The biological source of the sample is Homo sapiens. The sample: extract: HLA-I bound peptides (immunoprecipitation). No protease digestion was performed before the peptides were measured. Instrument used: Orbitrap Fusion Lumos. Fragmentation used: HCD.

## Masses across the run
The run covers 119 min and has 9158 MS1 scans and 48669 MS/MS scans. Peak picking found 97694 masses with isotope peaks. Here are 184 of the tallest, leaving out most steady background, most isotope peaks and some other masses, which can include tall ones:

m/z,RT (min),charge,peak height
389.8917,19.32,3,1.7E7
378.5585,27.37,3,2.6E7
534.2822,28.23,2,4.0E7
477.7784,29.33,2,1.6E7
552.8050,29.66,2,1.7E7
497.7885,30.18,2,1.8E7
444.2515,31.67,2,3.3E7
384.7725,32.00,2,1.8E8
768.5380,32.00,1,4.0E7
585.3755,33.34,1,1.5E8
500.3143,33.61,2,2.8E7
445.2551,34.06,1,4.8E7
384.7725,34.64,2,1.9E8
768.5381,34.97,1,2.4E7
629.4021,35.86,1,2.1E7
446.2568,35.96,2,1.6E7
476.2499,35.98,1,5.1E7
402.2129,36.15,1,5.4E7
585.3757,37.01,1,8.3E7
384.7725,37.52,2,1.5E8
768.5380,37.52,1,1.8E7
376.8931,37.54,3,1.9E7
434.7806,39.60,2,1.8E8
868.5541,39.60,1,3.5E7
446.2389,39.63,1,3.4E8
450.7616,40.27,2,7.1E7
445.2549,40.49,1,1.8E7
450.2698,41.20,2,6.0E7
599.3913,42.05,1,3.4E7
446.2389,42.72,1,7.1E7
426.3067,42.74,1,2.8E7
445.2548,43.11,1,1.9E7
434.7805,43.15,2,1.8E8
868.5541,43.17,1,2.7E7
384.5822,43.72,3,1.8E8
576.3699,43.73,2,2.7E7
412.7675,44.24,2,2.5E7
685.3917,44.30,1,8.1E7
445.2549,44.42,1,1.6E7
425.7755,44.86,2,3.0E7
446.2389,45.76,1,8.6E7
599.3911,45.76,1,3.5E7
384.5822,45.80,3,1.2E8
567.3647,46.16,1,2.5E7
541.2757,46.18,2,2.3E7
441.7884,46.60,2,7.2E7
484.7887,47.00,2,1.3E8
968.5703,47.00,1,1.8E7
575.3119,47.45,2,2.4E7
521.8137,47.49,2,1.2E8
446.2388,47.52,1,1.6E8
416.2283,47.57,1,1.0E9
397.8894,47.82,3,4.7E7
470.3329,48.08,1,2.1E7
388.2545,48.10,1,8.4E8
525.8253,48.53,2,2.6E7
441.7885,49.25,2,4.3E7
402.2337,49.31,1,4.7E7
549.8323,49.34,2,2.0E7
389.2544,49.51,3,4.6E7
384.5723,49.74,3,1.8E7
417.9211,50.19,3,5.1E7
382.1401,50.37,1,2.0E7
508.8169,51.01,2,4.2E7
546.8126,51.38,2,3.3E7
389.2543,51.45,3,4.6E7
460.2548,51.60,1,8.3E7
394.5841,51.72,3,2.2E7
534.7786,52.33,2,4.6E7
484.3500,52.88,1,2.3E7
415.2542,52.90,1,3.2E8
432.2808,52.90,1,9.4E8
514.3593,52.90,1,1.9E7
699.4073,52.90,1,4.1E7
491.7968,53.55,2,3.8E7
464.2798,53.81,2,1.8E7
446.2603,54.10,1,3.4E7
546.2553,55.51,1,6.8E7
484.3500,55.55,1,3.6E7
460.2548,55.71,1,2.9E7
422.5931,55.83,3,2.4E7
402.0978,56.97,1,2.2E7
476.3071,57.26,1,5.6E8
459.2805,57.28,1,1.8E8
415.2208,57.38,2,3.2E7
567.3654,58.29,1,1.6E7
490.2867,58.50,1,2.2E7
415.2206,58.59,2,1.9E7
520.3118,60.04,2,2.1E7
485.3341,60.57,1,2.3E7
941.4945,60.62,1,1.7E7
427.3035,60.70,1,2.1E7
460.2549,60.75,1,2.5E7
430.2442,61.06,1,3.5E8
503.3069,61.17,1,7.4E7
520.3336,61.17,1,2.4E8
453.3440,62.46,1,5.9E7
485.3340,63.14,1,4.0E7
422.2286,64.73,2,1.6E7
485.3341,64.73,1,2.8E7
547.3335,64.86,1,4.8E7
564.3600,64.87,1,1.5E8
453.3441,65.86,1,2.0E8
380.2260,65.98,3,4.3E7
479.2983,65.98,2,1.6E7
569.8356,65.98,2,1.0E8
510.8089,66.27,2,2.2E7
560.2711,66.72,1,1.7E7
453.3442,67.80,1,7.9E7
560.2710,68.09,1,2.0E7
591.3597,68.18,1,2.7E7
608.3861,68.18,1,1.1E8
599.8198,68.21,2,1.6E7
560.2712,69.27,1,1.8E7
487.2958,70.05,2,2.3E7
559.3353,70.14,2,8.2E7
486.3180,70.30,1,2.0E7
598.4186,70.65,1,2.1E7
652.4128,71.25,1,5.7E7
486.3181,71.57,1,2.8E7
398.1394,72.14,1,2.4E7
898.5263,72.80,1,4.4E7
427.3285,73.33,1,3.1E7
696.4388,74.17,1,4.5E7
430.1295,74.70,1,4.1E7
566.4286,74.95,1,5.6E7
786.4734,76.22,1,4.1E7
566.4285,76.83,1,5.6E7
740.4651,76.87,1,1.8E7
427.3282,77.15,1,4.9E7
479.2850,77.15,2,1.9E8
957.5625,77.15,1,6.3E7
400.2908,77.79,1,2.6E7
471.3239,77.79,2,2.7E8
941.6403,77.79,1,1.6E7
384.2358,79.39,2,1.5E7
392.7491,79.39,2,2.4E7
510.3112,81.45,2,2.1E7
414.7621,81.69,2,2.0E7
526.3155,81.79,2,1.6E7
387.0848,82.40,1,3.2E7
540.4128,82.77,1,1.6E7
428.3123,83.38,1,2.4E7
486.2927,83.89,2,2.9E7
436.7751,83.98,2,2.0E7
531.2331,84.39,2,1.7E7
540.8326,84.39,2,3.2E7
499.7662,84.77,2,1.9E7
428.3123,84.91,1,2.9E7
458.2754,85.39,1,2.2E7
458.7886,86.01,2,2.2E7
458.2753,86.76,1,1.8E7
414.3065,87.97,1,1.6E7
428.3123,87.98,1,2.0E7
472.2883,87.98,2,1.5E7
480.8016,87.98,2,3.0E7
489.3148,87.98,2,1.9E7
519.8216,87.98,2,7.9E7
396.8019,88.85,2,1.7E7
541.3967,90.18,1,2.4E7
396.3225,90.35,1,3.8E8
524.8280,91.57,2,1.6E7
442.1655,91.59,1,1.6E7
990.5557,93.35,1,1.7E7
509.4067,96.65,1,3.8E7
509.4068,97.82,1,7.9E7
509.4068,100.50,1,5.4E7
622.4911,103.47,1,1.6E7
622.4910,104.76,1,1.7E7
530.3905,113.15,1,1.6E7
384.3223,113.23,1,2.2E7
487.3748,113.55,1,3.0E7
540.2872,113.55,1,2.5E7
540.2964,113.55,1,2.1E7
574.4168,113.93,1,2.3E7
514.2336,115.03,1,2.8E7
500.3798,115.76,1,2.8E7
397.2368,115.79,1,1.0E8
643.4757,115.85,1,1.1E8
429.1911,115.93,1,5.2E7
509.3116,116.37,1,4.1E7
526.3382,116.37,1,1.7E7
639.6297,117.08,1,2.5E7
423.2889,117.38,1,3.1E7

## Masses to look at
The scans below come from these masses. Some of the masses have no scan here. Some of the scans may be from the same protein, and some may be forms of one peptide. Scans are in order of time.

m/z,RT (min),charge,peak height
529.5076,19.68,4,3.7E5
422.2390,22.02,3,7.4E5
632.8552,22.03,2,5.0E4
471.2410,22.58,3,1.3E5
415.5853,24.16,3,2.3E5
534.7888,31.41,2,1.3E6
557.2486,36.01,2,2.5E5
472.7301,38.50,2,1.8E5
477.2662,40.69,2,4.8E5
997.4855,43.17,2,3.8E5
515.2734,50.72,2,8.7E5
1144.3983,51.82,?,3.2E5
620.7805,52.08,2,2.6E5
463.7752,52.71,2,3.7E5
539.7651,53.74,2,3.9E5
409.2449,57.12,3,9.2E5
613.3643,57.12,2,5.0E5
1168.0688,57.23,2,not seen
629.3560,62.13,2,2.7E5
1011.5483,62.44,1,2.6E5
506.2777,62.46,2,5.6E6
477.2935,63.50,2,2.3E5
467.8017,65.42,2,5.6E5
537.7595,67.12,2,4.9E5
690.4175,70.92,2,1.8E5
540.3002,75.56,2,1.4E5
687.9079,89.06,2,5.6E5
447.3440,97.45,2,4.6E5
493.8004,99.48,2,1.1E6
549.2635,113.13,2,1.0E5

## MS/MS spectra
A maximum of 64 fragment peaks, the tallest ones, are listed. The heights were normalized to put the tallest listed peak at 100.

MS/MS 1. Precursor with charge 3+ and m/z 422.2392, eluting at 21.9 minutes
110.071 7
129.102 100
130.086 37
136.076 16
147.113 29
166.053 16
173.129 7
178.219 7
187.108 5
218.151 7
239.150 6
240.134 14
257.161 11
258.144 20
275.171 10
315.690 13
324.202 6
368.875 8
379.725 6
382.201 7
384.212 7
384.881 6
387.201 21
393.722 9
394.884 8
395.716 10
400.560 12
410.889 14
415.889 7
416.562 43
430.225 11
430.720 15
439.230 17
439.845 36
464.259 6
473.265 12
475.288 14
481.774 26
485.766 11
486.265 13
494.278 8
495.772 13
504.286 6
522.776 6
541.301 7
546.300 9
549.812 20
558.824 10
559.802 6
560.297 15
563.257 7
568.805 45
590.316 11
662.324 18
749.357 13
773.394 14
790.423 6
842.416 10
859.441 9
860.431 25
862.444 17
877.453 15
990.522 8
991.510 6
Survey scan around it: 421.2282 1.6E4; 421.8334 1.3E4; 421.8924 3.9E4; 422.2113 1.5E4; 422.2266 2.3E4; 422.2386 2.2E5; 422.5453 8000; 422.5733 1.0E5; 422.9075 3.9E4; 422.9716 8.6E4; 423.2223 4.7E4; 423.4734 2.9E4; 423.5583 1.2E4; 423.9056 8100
Putative peptide: KVRQYDSIQK, probability 0.99
Protein: Cystic fibrosis transmembrane conductance regulator (CFTR, P13569)
Interpreted peaks: {"129.102": "y1-H2O", "130.086": "y1-NH3", "136.076": "imm. Y", "147.113": "y1", "257.161": "y2-H2O", "258.144": "y2-NH3", "275.171": "y2", "387.201": "b6-NH3²⁺", "395.716": "b6²⁺", "416.562": "precursor-NH3³⁺", "430.225": "b7-H2O²⁺", "430.720": "b7-NH3²⁺", "439.230": "b7²⁺", "475.288": "y4", "495.772": "b8²⁺", "559.802": "b9²⁺", "560.297": "y9-NH3²⁺", "563.257": "RQYD internal", "568.805": "y9²⁺", "590.316": "y5", "773.394": "b6-NH3", "790.423": "b6", "859.441": "b7-H2O", "860.431": "b7-NH3", "877.453": "b7"}

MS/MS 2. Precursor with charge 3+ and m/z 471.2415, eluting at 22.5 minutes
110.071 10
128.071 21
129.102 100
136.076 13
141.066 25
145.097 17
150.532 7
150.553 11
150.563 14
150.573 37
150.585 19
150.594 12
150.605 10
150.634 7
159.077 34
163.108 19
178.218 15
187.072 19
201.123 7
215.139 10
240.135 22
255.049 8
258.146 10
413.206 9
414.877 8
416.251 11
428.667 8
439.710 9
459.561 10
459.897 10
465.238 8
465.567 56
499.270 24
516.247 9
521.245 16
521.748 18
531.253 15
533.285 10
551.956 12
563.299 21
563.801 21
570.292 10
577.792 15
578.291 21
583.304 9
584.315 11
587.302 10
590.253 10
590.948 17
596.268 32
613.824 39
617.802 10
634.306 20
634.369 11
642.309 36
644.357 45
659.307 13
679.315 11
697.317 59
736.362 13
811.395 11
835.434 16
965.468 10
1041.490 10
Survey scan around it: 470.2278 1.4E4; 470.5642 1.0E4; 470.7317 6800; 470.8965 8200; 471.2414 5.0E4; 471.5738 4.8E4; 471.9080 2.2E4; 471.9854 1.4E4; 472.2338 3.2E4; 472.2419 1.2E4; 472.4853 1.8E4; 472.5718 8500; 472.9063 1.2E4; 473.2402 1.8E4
Putative peptide: KEISEKTEREY, probability 0.99
Protein: Vacuolar protein sorting-associated protein 41 homolog (VPS41, P49754)
Interpreted peaks: {"136.076": "imm. Y", "240.135": "b2-H2O", "258.146": "b2", "413.206": "y6²⁺", "465.238": "precursor-H2O³⁺", "465.567": "precursor-NH3³⁺", "521.245": "y8²⁺", "521.748": "y8²⁺ 13C", "577.792": "y9²⁺", "578.291": "y9²⁺ 13C", "587.302": "b5", "596.268": "y4", "642.309": "y10²⁺", "679.315": "y5-H2O", "697.317": "y5", "1041.490": "y8"}

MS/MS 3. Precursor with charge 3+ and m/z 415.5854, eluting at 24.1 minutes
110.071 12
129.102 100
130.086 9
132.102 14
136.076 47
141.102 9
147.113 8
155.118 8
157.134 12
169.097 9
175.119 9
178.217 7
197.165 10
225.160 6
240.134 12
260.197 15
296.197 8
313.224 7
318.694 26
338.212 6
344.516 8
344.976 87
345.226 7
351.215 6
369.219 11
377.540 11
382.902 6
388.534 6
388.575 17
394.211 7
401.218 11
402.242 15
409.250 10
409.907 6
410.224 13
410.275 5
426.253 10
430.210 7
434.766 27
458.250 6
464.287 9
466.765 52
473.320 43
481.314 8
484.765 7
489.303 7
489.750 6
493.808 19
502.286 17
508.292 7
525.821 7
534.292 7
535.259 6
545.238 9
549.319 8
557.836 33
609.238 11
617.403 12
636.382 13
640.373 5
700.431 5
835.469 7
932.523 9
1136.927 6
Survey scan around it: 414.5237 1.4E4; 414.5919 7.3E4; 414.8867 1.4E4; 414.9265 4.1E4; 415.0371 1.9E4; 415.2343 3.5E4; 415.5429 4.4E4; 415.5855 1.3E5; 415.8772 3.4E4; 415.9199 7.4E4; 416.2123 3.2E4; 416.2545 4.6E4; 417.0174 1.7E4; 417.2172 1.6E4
Putative peptide: KLAPAM(ox)KTQKL, probability 0.99
Protein: Protein PRR14L (PRR14L, Q5THK1)
Interpreted peaks: {"132.102": "y1", "225.160": "b2-NH3", "240.134": "APA internal", "260.197": "y2", "296.197": "b3-NH3", "313.224": "b3", "409.907": "precursor-NH3³⁺", "410.275": "b4", "434.766": "y8-CH4SO²⁺", "458.250": "y8-NH3²⁺", "464.287": "b5-NH3", "466.765": "y8²⁺", "481.314": "b5", "484.765": "b9-NH3²⁺", "489.303": "y4", "502.286": "y9²⁺", "617.403": "y5", "700.431": "y6-CH4SO", "835.469": "y7", "932.523": "y8"}

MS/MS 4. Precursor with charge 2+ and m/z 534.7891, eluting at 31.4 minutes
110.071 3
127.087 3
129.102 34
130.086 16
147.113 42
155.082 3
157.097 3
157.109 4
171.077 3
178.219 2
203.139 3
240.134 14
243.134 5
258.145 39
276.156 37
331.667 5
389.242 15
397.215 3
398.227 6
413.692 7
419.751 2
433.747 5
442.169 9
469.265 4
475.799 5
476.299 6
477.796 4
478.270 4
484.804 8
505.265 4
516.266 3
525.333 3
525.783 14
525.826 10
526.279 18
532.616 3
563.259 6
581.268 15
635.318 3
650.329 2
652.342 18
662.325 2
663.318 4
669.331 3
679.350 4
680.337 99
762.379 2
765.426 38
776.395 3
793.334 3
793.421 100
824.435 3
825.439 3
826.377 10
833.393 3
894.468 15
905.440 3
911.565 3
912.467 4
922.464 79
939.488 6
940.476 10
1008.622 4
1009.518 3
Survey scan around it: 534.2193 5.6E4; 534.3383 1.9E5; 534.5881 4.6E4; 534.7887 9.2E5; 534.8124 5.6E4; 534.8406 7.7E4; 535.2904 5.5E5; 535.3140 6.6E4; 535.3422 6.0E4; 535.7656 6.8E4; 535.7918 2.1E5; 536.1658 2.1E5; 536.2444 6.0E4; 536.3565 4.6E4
Putative peptide: RSYSSVIEK, probability 0.99
Protein: Protein DOP1B (DOP1B, Q9Y3R5)
Interpreted peaks: {"129.102": "y1-H2O", "130.086": "y1-NH3", "147.113": "y1", "243.134": "IE internal", "258.145": "y2-H2O", "276.156": "y2", "331.667": "b6-H2O²⁺", "389.242": "y3", "397.215": "b7²⁺", "525.783": "precursor-H2O²⁺", "526.279": "precursor-NH3²⁺", "563.259": "b5-H2O", "581.268": "b5", "652.342": "a6", "662.325": "b6-H2O", "680.337": "b6", "765.426": "a7", "776.395": "b7-NH3", "793.421": "b7", "825.439": "y7", "894.468": "a8", "905.440": "b8-NH3", "912.467": "y8", "922.464": "b8"}

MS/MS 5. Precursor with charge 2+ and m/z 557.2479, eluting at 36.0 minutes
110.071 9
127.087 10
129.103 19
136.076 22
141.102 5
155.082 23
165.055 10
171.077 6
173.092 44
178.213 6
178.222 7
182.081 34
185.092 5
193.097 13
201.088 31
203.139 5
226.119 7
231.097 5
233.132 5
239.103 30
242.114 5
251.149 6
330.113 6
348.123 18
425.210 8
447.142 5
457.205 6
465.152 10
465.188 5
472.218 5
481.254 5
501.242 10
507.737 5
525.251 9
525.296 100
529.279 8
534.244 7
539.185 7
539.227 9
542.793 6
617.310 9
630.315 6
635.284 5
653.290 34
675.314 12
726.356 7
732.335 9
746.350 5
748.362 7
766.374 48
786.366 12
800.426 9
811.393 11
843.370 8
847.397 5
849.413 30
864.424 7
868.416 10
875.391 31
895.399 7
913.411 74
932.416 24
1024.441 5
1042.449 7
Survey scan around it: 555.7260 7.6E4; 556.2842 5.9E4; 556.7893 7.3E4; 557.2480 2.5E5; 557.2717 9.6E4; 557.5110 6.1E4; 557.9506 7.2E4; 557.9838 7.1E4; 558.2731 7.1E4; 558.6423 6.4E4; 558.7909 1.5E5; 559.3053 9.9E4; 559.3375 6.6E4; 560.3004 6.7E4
Putative peptide: AEM(ox)IREEGY, probability 0.99
Protein: N-acylneuraminate cytidylyltransferase (CMAS, Q8NFW8)
Interpreted peaks: {"136.076": "imm. Y", "173.092": "a2", "182.081": "y1", "201.088": "b2", "239.103": "y2", "330.113": "b3-H2O", "348.123": "b3", "425.210": "y7-CH4SO²⁺", "457.205": "y7²⁺", "472.218": "REEG internal", "525.251": "precursor-CH4SO²⁺", "617.310": "b5", "635.284": "y5-H2O", "653.290": "y5", "746.350": "b6", "748.362": "y6-H2O", "766.374": "y6", "811.393": "b7-CH4SO", "847.397": "a7", "849.413": "y7-CH4SO", "868.416": "b8-CH4SO", "875.391": "b7", "895.399": "y7-H2O", "913.411": "y7", "932.416": "b8", "1024.441": "y8-H2O", "1042.449": "y8"}

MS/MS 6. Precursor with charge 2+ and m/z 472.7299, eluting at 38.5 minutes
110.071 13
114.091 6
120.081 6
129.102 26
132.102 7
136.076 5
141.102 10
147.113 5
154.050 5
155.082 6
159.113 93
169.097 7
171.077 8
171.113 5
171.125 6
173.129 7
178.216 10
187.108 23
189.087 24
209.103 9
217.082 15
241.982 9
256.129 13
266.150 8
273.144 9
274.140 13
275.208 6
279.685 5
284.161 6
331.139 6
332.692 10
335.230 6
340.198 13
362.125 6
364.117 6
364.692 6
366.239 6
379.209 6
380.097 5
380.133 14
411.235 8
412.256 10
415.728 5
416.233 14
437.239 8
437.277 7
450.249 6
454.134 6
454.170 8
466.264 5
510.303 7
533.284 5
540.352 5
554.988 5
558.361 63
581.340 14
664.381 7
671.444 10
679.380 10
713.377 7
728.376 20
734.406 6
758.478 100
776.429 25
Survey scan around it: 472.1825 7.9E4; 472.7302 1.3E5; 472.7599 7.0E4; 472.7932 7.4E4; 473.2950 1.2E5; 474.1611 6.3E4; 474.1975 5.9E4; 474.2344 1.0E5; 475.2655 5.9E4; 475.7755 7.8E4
Putative peptide: SEM(ox)AVAHAL, probability 0.99
Protein: T-complex protein 1 subunit gamma (CCT3, P49368)
Interpreted peaks: {"110.071": "imm. H", "114.091": "y1-H2O", "132.102": "y1", "189.087": "a2", "217.082": "b2", "332.692": "y7-CH4SO²⁺", "340.198": "y3", "364.117": "b3", "364.692": "y7²⁺", "411.235": "y4", "510.303": "y5", "581.340": "y6", "664.381": "y7-CH4SO", "728.376": "y7"}

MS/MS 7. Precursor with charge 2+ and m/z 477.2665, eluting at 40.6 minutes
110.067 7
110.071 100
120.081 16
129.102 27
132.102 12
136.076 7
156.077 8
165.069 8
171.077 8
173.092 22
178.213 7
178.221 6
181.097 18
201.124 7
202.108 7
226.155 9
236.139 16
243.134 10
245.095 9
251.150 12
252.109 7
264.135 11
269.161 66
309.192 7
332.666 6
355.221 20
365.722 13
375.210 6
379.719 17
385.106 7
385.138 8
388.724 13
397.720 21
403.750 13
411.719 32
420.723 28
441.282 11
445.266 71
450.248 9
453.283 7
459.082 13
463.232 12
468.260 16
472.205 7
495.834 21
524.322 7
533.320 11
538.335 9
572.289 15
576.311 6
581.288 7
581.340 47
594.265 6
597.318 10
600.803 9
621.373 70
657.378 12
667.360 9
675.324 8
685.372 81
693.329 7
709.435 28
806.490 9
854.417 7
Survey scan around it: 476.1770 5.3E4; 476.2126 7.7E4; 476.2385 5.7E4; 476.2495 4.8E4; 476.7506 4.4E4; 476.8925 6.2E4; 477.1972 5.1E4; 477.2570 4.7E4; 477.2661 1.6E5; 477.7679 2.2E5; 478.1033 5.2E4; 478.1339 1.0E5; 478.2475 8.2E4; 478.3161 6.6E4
Putative peptide: M(ox)PKGAALHL, probability 0.99
Protein: Adenosine deaminase 2 (ADA2, Q9NZK5)
Interpreted peaks: {"110.071": "imm. H", "132.102": "y1", "181.097": "b2-CH4SO", "226.155": "PK internal", "245.095": "b2", "251.150": "y2-H2O", "269.161": "y2", "309.192": "b3-CH4SO", "355.221": "y7²⁺", "403.750": "y8²⁺", "411.719": "b8²⁺", "445.266": "precursor-CH4SO²⁺", "453.283": "y4", "468.260": "precursor-H2O²⁺", "524.322": "y5", "538.335": "PKGAAL internal", "572.289": "b6", "581.340": "y6", "621.373": "b7-CH4SO", "657.378": "a7", "667.360": "b7-H2O", "685.372": "b7", "709.435": "y7", "806.490": "y8"}

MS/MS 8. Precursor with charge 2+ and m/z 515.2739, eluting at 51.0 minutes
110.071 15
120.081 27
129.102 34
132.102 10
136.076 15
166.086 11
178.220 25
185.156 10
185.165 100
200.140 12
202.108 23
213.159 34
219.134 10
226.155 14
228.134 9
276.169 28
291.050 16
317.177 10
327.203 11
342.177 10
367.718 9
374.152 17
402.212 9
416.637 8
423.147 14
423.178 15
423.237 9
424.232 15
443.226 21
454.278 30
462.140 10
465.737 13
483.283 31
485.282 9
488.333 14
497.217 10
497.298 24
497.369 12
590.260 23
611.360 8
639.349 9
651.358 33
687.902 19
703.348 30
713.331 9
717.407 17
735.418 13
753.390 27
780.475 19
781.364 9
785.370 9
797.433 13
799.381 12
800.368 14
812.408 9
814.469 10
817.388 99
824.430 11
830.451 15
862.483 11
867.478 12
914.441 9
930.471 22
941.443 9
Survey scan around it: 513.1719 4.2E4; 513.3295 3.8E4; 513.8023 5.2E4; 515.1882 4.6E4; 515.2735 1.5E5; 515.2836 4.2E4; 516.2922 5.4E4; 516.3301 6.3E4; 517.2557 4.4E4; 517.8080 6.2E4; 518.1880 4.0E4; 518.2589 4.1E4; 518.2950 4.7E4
Putative peptide: VLNLM(ox)THSV, probability 0.99
Protein: Cystic fibrosis transmembrane conductance regulator (CFTR, P13569)
Interpreted peaks: {"110.071": "imm. H", "185.165": "a2", "213.159": "b2", "327.203": "b3", "342.177": "y3", "443.226": "y4", "465.737": "y8²⁺", "590.260": "y5", "639.349": "y6-CH4SO", "703.348": "y6", "753.390": "y7-CH4SO", "799.381": "y7-H2O", "800.368": "y7-NH3", "817.388": "y7", "930.471": "y8"}

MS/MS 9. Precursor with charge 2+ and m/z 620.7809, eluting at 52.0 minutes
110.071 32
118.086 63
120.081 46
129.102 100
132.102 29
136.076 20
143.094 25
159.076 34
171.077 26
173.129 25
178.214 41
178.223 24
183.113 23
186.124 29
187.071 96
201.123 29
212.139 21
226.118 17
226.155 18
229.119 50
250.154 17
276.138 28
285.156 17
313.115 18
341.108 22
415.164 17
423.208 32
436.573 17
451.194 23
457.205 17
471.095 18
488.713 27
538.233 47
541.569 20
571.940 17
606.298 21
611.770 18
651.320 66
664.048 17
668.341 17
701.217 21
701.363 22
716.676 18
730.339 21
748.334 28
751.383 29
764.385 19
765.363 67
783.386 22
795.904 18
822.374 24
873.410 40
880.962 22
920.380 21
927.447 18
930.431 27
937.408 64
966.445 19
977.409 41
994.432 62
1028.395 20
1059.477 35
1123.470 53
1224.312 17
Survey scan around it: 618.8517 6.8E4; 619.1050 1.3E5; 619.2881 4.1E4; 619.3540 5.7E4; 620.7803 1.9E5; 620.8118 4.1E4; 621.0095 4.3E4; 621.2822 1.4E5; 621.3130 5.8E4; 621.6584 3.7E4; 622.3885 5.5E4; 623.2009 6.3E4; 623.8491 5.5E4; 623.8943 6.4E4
Putative peptide: KM(ox)FDLNGDGEV, probability 0.99
Protein: Calcium uptake protein 1, mitochondrial (MICU1, Q9BPX6)
Interpreted peaks: {"118.086": "y1", "120.081": "imm. F", "212.139": "b2-CH4SO", "229.119": "y2-H2O", "276.138": "b2", "285.156": "LNG internal", "423.208": "b3", "488.713": "b9-H2O²⁺", "538.233": "b4", "611.770": "precursor-H2O²⁺", "651.320": "b5", "701.363": "b6-CH4SO", "748.334": "b6-NH3", "765.363": "b6", "822.374": "b7", "873.410": "b8-CH4SO", "920.380": "b8-NH3", "930.431": "b9-CH4SO", "937.408": "b8", "977.409": "b9-NH3", "994.432": "b9", "1059.477": "b10-CH4SO", "1123.470": "b10"}

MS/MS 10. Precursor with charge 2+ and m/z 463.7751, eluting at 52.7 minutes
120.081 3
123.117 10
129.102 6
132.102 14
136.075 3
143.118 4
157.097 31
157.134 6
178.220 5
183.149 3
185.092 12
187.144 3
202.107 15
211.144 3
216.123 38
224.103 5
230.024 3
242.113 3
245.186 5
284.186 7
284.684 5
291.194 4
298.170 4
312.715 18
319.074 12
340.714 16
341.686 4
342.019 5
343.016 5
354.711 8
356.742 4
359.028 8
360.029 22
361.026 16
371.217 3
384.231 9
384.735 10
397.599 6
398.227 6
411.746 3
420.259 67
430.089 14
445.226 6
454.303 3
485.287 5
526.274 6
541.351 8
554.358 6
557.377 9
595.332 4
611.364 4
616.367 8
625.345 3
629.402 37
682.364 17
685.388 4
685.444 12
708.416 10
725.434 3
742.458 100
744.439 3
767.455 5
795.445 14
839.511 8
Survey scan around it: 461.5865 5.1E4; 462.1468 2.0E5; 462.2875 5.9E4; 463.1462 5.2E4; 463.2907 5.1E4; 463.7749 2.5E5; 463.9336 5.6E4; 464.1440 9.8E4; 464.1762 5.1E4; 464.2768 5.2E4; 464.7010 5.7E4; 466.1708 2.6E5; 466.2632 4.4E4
Putative peptide: SPGQRVGLL, probability 0.99
Protein: Cystic fibrosis transmembrane conductance regulator (CFTR, P13569)
Interpreted peaks: {"132.102": "y1", "157.097": "a2", "185.092": "b2", "224.103": "b3-H2O", "242.113": "b3", "245.186": "y2", "341.686": "b7²⁺", "398.227": "b8²⁺", "411.746": "y8-NH3²⁺", "420.259": "y8²⁺", "526.274": "b5", "557.377": "y5", "595.332": "PGQRVG internal", "625.345": "b6", "682.364": "b7", "725.434": "y7-NH3", "742.458": "y7", "767.455": "a8", "795.445": "b8", "839.511": "y8"}

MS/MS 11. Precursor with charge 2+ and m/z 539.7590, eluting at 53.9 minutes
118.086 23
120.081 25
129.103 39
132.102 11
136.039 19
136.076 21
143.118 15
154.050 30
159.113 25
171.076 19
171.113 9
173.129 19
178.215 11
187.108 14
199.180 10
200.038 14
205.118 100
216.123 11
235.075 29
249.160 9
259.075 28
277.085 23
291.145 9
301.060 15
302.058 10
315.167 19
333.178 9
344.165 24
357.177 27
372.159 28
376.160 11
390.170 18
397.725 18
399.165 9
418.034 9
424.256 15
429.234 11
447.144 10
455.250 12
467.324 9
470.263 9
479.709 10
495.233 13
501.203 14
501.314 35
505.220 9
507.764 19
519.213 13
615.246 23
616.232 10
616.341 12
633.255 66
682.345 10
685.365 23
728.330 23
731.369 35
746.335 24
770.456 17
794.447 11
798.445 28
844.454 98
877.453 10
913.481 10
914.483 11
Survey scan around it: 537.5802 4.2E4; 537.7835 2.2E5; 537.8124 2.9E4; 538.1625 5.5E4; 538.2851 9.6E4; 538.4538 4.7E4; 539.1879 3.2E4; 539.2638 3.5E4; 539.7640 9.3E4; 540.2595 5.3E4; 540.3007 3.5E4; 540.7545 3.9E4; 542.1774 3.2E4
Putative peptide: EM(ox)IENIQSV, probability 0.99
Protein: Cystic fibrosis transmembrane conductance regulator (CFTR, P13569)
Interpreted peaks: {"118.086": "y1", "187.108": "y2-H2O", "205.118": "y2", "259.075": "b2-H2O", "277.085": "b2", "315.167": "y3-H2O", "333.178": "y3", "357.177": "IEN internal", "372.159": "b3-H2O", "390.170": "b3", "429.234": "y4-NH3", "470.263": "IENI internal", "501.203": "b4-H2O", "519.213": "b4", "615.246": "b5-H2O", "616.232": "b5-NH3", "633.255": "b5", "682.345": "b6-CH4SO", "728.330": "b6-H2O", "746.335": "b6"}
Apparently also in the isolation window: SM(ox)LDDLRNV, charge 2, m/z 539.76; its peaks: b2 235.075, y4 501.314, y5 616.341, y6 731.369, y7 844.454

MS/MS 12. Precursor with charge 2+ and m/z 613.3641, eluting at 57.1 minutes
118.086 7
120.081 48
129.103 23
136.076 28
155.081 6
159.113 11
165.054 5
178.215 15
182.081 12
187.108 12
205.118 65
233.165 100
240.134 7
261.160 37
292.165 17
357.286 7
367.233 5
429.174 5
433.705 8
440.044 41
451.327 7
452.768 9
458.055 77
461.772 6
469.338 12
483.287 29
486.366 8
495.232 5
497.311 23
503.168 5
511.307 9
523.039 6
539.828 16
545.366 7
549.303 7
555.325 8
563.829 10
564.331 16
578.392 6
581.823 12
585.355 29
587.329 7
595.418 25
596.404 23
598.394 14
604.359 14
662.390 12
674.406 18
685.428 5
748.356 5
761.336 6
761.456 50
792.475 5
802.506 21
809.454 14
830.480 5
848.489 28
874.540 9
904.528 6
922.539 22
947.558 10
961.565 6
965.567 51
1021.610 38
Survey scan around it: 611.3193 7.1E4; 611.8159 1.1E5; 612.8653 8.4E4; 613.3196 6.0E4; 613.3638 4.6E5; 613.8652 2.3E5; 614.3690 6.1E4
Putative peptide: FLYKEKLVSV, probability 0.99
Protein: Deoxyribonuclease gamma (DNASE1L3, Q13609)
Interpreted peaks: {"118.086": "y1", "120.081": "imm. F", "136.076": "imm. Y", "187.108": "y2-H2O", "205.118": "y2", "233.165": "a2", "261.160": "b2", "292.165": "YK internal", "452.768": "b7-H2O²⁺", "461.772": "b7²⁺", "483.287": "y8²⁺", "511.307": "b8²⁺", "539.828": "y9²⁺", "545.366": "y5", "549.303": "YKEK internal", "604.359": "precursor-H2O²⁺", "674.406": "y6", "802.506": "y7", "809.454": "b6", "904.528": "b7-H2O", "922.539": "b7", "947.558": "y8-H2O", "965.567": "y8", "1021.610": "b8"}

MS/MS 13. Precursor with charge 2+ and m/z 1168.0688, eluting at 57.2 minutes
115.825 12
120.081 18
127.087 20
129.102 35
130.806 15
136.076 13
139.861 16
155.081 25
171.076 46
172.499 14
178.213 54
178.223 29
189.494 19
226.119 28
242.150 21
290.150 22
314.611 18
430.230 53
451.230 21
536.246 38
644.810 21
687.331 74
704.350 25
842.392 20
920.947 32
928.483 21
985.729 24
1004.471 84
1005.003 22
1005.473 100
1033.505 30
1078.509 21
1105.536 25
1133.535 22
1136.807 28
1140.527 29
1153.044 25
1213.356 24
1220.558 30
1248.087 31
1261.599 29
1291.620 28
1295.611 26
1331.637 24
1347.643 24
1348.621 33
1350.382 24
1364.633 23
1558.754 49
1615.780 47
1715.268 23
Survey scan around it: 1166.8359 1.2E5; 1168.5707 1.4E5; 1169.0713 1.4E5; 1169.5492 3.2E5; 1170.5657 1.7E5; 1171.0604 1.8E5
Putative peptide: unknown

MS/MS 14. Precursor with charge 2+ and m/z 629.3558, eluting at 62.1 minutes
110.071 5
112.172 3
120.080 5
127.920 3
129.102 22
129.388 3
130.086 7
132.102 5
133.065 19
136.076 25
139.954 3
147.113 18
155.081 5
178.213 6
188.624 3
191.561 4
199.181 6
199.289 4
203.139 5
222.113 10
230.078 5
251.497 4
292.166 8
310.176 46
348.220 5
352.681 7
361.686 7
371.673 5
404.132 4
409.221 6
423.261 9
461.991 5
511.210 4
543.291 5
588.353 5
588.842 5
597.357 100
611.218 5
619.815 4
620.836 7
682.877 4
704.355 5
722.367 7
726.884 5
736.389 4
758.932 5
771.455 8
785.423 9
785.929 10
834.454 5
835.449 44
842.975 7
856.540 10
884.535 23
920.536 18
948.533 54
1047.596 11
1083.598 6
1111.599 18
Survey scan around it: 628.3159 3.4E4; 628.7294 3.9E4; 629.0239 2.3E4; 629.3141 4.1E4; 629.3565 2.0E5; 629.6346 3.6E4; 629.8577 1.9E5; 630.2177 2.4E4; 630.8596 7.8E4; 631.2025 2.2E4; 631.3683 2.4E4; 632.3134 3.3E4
Putative peptide: RIAM(ox)FSLIYK, probability 0.90
Protein: Cystic fibrosis transmembrane conductance regulator (CFTR, P13569)
Interpreted peaks: {"120.080": "imm. F", "129.102": "y1-H2O", "130.086": "y1-NH3", "136.076": "imm. Y", "147.113": "y1", "292.166": "y2-H2O", "310.176": "y2", "352.681": "b6-H2O²⁺", "361.686": "b6²⁺", "409.221": "b7-H2O²⁺", "423.261": "y3", "597.357": "precursor-CH4SO²⁺", "620.836": "precursor-NH3²⁺", "704.355": "b6-H2O", "722.367": "b6", "771.455": "b7-CH4SO", "835.449": "b7", "884.535": "b8-CH4SO", "920.536": "a8", "948.533": "b8", "1047.596": "b9-CH4SO", "1083.598": "y9-H2O", "1111.599": "b9"}

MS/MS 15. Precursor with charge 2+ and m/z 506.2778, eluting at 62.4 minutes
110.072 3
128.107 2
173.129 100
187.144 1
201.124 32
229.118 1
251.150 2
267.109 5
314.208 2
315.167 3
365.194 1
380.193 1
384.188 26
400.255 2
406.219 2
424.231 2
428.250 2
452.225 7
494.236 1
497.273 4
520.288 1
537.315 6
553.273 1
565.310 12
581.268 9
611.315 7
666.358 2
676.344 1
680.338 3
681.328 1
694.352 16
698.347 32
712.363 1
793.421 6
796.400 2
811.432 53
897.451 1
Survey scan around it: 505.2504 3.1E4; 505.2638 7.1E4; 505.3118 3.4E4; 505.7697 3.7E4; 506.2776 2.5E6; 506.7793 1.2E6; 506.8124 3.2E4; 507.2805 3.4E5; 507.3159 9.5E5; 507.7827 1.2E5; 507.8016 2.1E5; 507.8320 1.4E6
Putative peptide: SILSNIHEV, probability 0.99
Protein: Phospholipid-transporting ATPase ABCA1 (ABCA1, O95477)
Interpreted peaks: {"110.072": "imm. H", "173.129": "a2", "201.124": "b2", "229.118": "y2-H2O", "251.150": "IH internal", "267.109": "HE internal", "314.208": "b3", "315.167": "LSN internal", "365.194": "NIH internal", "380.193": "IHE internal", "384.188": "y3", "406.219": "y7²⁺", "428.250": "ILSN internal", "452.225": "SNIH internal", "494.236": "NIHE internal", "497.273": "y4", "611.315": "y5", "680.338": "y6-H2O", "698.347": "y6", "793.421": "y7-H2O", "811.432": "y7"}

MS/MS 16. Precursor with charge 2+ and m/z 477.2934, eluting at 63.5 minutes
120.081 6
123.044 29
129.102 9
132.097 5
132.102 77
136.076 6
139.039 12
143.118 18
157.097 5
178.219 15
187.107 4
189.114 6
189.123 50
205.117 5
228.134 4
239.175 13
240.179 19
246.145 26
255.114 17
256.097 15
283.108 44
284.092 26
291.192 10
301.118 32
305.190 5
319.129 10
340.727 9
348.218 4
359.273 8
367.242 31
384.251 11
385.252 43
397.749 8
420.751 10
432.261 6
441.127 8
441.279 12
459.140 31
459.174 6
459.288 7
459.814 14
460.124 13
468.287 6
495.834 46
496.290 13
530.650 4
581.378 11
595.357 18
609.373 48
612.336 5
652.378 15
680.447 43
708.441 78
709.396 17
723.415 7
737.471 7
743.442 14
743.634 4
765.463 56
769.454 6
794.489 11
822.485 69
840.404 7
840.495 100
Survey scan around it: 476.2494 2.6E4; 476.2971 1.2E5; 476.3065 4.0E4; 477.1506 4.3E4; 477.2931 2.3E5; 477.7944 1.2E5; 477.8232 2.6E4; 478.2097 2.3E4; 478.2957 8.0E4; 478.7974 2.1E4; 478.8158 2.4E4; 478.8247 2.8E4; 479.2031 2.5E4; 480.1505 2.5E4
Putative peptide: IPRELVGGL, probability 0.99
Protein: Oncoprotein-induced transcript 3 protein (OIT3, Q8WWZ8)
Interpreted peaks: {"129.102": "VG-CO internal", "132.102": "y1", "157.097": "VG internal", "189.123": "y2", "228.134": "y3-H2O", "246.145": "y3", "305.190": "b5²⁺", "367.242": "b3", "420.751": "y8²⁺", "468.287": "precursor-H2O²⁺", "496.290": "b4", "581.378": "a5", "595.357": "PRELV internal", "609.373": "b5", "652.378": "PRELVG internal", "680.447": "a6", "708.441": "b6", "737.471": "a7", "743.442": "y7", "765.463": "b7", "794.489": "a8", "822.485": "b8", "840.495": "y8"}

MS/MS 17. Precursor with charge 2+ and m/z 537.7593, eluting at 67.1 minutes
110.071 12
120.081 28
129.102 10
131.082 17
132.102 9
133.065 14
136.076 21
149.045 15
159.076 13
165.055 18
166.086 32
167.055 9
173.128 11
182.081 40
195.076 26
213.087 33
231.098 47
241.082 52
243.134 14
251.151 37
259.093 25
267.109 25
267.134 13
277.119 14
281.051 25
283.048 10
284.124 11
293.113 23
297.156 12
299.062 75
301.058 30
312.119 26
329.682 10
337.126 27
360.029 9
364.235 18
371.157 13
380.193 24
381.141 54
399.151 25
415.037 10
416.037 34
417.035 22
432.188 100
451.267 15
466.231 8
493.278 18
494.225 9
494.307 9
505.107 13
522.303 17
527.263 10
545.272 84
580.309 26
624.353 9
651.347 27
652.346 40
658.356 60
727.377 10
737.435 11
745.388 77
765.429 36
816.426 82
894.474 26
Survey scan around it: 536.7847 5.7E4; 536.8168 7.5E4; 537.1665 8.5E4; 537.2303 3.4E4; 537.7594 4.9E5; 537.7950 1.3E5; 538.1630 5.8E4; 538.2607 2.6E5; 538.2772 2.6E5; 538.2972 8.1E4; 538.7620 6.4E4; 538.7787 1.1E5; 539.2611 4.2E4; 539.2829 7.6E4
Putative peptide: EEASILHEF, probability 0.50; EEAISLHEF, probability 0.20
Two adjacent residues could be the other way round.
Interpreted peaks, taking the likeliest candidate: {"110.071": "imm. H", "120.081": "imm. F", "131.082": "AS-CO internal", "159.076": "AS internal", "166.086": "y1", "231.098": "a2", "241.082": "b2-H2O", "251.151": "LH internal", "259.093": "b2", "267.109": "HE internal", "277.119": "y2-H2O", "312.119": "b3-H2O", "329.682": "y5²⁺", "364.235": "ILH internal", "380.193": "LHE internal", "399.151": "b4-H2O", "432.188": "y3", "451.267": "SILH internal", "493.278": "ILHE internal", "527.263": "y4-H2O", "545.272": "y4", "658.356": "y5", "727.377": "y6-H2O", "745.388": "y6", "816.426": "y7"}

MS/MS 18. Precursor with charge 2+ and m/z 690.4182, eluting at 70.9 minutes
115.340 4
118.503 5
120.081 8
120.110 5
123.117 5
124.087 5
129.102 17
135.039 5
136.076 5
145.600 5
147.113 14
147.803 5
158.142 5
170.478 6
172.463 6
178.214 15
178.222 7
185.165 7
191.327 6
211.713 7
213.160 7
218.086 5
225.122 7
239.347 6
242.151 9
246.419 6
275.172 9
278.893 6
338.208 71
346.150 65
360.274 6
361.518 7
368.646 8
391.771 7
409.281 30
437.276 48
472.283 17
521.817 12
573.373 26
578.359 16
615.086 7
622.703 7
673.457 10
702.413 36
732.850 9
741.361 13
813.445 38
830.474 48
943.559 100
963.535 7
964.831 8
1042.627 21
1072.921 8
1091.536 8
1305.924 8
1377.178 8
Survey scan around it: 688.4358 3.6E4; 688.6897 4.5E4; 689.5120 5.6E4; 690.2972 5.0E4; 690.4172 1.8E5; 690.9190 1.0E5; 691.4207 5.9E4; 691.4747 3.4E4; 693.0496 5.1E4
Putative peptide: (pyro)-QILVLQEGKLQK, probability 0.99
Protein: Antigen peptide transporter 2 (TAP2, Q03519)
Interpreted peaks: {"129.102": "y1-H2O", "147.113": "y1", "185.165": "LV-CO internal", "213.160": "LV internal", "225.122": "b2", "242.151": "LQ internal", "275.172": "y2", "338.208": "b3", "409.281": "a4", "437.276": "b4", "472.283": "y8²⁺", "521.817": "y9²⁺", "573.373": "y5", "578.359": "y10²⁺", "702.413": "y6", "813.445": "y7-NH3", "830.474": "y7", "943.559": "y8", "1042.627": "y9"}

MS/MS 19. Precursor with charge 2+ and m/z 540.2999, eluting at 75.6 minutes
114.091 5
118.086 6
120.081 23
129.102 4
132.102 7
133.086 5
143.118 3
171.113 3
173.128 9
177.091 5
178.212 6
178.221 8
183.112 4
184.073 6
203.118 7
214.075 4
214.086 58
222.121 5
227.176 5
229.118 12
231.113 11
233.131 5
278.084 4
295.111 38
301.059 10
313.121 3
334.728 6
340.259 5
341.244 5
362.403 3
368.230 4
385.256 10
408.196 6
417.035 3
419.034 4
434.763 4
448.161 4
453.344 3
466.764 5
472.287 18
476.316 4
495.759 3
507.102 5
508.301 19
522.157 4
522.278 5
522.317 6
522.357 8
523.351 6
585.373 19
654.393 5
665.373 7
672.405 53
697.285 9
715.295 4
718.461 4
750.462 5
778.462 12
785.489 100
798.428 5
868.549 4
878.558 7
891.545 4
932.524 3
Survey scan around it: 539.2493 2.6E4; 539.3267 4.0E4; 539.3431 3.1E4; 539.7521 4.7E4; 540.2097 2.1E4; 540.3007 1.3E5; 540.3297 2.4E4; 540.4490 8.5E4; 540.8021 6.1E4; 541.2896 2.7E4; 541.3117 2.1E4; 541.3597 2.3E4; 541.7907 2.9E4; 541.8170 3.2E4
Putative peptide: FM(ox)LSISPRL, probability 0.99
Protein: Antigen peptide transporter 2 (TAP2, Q03519)
Interpreted peaks: {"114.091": "y1-H2O", "120.081": "imm. F", "132.102": "y1", "231.113": "b2-CH4SO", "295.111": "b2", "368.230": "y3-NH3", "385.256": "y3", "408.196": "b3", "466.764": "y8²⁺", "472.287": "y4", "508.301": "precursor-CH4SO²⁺", "585.373": "y5", "654.393": "y6-H2O", "672.405": "y6", "785.489": "y7", "932.524": "y8"}

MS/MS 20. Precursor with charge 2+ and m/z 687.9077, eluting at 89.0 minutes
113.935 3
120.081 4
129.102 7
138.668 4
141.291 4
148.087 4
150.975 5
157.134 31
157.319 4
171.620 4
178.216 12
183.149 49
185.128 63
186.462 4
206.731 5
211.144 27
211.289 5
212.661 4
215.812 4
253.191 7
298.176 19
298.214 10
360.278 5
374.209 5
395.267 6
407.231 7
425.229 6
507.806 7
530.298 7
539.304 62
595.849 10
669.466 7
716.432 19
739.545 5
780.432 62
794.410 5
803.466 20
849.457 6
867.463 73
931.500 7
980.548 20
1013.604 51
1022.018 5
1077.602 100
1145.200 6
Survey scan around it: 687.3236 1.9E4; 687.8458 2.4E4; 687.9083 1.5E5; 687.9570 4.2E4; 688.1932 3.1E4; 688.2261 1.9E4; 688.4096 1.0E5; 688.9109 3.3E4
Putative peptide: ALLPLSPYLM(ox)LK, probability 0.99
Protein: V-set domain-containing T-cell activation inhibitor 1 (VTCN1, Q7Z7D3)
Interpreted peaks: {"129.102": "y1-H2O", "157.134": "a2", "183.149": "LP-CO internal", "185.128": "b2", "211.144": "LP internal", "298.176": "PLS internal", "298.214": "b3", "374.209": "PYL internal", "395.267": "b4", "407.231": "y3", "425.229": "y7-H2O²⁺", "530.298": "y9-H2O²⁺", "539.304": "y9²⁺", "595.849": "y10²⁺", "716.432": "y6-CH4SO", "780.432": "y6", "803.466": "y7-CH4SO", "849.457": "y7-H2O", "867.463": "y7", "980.548": "y8", "1013.604": "y9-CH4SO", "1077.602": "y9"}

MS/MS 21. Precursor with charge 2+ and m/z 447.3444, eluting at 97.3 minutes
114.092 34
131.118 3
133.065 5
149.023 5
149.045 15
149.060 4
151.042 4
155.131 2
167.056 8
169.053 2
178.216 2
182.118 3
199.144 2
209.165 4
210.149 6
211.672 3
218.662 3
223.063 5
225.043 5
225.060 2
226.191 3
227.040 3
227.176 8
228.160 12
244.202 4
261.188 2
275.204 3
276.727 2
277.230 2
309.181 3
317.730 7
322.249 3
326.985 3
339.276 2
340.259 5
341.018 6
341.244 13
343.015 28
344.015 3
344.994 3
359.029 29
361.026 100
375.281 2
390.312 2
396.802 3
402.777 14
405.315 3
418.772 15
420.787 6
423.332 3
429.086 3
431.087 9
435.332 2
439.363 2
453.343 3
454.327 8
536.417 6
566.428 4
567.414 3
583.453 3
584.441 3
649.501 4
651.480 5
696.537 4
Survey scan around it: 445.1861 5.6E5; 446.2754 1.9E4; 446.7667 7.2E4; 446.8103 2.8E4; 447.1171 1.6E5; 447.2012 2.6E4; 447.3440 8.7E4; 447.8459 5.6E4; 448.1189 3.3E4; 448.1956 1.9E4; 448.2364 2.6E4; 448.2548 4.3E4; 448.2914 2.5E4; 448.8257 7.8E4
Putative peptide: no reliable match

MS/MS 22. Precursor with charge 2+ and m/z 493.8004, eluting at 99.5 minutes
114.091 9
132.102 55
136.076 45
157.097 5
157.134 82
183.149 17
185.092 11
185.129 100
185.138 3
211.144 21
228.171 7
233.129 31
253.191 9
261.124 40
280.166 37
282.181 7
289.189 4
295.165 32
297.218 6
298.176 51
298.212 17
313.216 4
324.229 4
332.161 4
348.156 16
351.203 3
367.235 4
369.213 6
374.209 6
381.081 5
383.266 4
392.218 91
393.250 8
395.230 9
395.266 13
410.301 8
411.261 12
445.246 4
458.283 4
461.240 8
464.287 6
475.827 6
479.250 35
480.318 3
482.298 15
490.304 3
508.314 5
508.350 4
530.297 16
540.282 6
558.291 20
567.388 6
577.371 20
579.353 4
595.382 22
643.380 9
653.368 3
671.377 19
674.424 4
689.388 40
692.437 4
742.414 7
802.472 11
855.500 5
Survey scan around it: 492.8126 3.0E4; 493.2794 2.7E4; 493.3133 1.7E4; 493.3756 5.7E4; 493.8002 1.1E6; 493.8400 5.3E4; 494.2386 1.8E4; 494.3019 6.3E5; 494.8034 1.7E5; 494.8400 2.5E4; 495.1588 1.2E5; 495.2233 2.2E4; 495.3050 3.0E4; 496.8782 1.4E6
Against scan 20, the neutral mass is about 388.21 Da lighter. Shared peaks include scan 20's b2, b3 and b4. Moved by the same mass: scan 20's y6 to 392.218 (y3 here), y7 to 479.250 (y4 here), y9 to 689.388 (y6 here).
Putative peptide: ALLPLSPYL, probability 0.99
Protein: V-set domain-containing T-cell activation inhibitor 1 (VTCN1, Q7Z7D3)
Interpreted peaks: {"114.091": "y1-H2O", "132.102": "y1", "136.076": "imm. Y", "157.097": "SP-CO internal", "157.134": "a2", "183.149": "LP-CO internal", "185.092": "SP internal", "185.129": "b2", "211.144": "LP internal", "233.129": "PY-CO internal", "261.124": "PY internal", "280.166": "PLS-H2O internal", "295.165": "y2", "298.176": "PLS internal", "298.212": "b3", "324.229": "LLP internal", "348.156": "SPY internal", "374.209": "y3-H2O", "392.218": "y3", "395.230": "PLSP internal", "395.266": "b4", "411.261": "LPLS internal", "461.240": "y4-H2O", "479.250": "y4", "508.350": "b5", "558.291": "PLSPY internal", "567.388": "a6", "577.371": "b6-H2O", "595.382": "b6", "671.377": "y6-H2O", "674.424": "b7-H2O", "689.388": "y6", "692.437": "b7", "802.472": "y7", "855.500": "b8"}

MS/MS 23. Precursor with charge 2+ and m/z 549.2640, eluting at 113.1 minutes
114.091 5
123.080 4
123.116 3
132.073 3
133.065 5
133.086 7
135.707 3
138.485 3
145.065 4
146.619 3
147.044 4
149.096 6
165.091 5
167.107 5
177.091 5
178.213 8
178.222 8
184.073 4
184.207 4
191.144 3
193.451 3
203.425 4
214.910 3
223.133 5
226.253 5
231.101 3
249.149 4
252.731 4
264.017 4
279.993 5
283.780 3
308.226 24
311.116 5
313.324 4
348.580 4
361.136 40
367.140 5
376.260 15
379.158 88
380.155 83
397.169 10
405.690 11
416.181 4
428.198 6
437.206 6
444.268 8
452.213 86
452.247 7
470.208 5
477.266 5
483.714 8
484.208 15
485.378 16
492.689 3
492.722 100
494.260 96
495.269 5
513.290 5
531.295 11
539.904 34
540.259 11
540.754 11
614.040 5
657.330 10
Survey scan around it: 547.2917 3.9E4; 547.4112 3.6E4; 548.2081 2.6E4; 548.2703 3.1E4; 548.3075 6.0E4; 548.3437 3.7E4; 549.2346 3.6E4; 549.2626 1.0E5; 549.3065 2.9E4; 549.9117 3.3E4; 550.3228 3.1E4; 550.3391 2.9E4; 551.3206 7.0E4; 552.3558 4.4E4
Putative peptide: unknown

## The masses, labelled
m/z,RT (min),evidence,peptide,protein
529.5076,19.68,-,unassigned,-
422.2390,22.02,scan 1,KVRQYDSIQK,CFTR
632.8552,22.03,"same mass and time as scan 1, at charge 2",KVRQYDSIQK,CFTR
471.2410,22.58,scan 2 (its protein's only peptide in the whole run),KEISEKTEREY,VPS41 (rests on one peptide)
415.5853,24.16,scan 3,KLAPAM(ox)KTQKL,PRR14L
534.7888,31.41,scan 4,RSYSSVIEK,DOP1B
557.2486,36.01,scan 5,AEM(ox)IREEGY,CMAS
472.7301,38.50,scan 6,SEM(ox)AVAHAL,CCT3
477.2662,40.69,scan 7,M(ox)PKGAALHL,ADA2
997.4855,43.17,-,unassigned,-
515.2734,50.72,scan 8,VLNLM(ox)THSV,CFTR
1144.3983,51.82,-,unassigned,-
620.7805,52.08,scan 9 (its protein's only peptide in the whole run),KM(ox)FDLNGDGEV,MICU1 (rests on one peptide)
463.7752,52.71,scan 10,SPGQRVGLL,CFTR
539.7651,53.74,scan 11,EM(ox)IENIQSV,CFTR
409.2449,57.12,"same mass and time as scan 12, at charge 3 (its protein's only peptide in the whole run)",FLYKEKLVSV,DNASE1L3 (rests on one peptide)
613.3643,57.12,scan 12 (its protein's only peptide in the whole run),FLYKEKLVSV,DNASE1L3 (rests on one peptide)
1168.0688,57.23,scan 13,unassigned,-
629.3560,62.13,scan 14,RIAM(ox)FSLIYK,CFTR
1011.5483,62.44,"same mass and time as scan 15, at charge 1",SILSNIHEV,ABCA1
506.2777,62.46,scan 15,SILSNIHEV,ABCA1
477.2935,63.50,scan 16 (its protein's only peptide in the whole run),IPRELVGGL,OIT3 (rests on one peptide)
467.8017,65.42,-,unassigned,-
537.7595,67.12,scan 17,EEASILHEF (uncertain),-
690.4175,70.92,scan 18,(pyro)-QILVLQEGKLQK,TAP2
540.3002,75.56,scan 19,FM(ox)LSISPRL,TAP2
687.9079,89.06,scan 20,ALLPLSPYLM(ox)LK,VTCN1
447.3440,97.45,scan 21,unassigned,-
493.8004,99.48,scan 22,ALLPLSPYL,VTCN1
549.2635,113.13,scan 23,unassigned,-

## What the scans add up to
- Scans 1, 8, 10, 11 and 14: 5 peptides of Cystic fibrosis transmembrane conductance regulator (CFTR, P13569). These scans cover residues 153-162, 264-272, 769-777, 1235-1243 and 1420-1429 of its 1480 residues.
- Scans 18 and 19: 2 peptides of Antigen peptide transporter 2 (TAP2, Q03519). These scans cover residues 284-292 and 671-682 of its 686 residues.
- Scans 20 and 22: 2 peptides of V-set domain-containing T-cell activation inhibitor 1 (VTCN1, Q7Z7D3). These scans cover residues 271-282 of its 282 residues.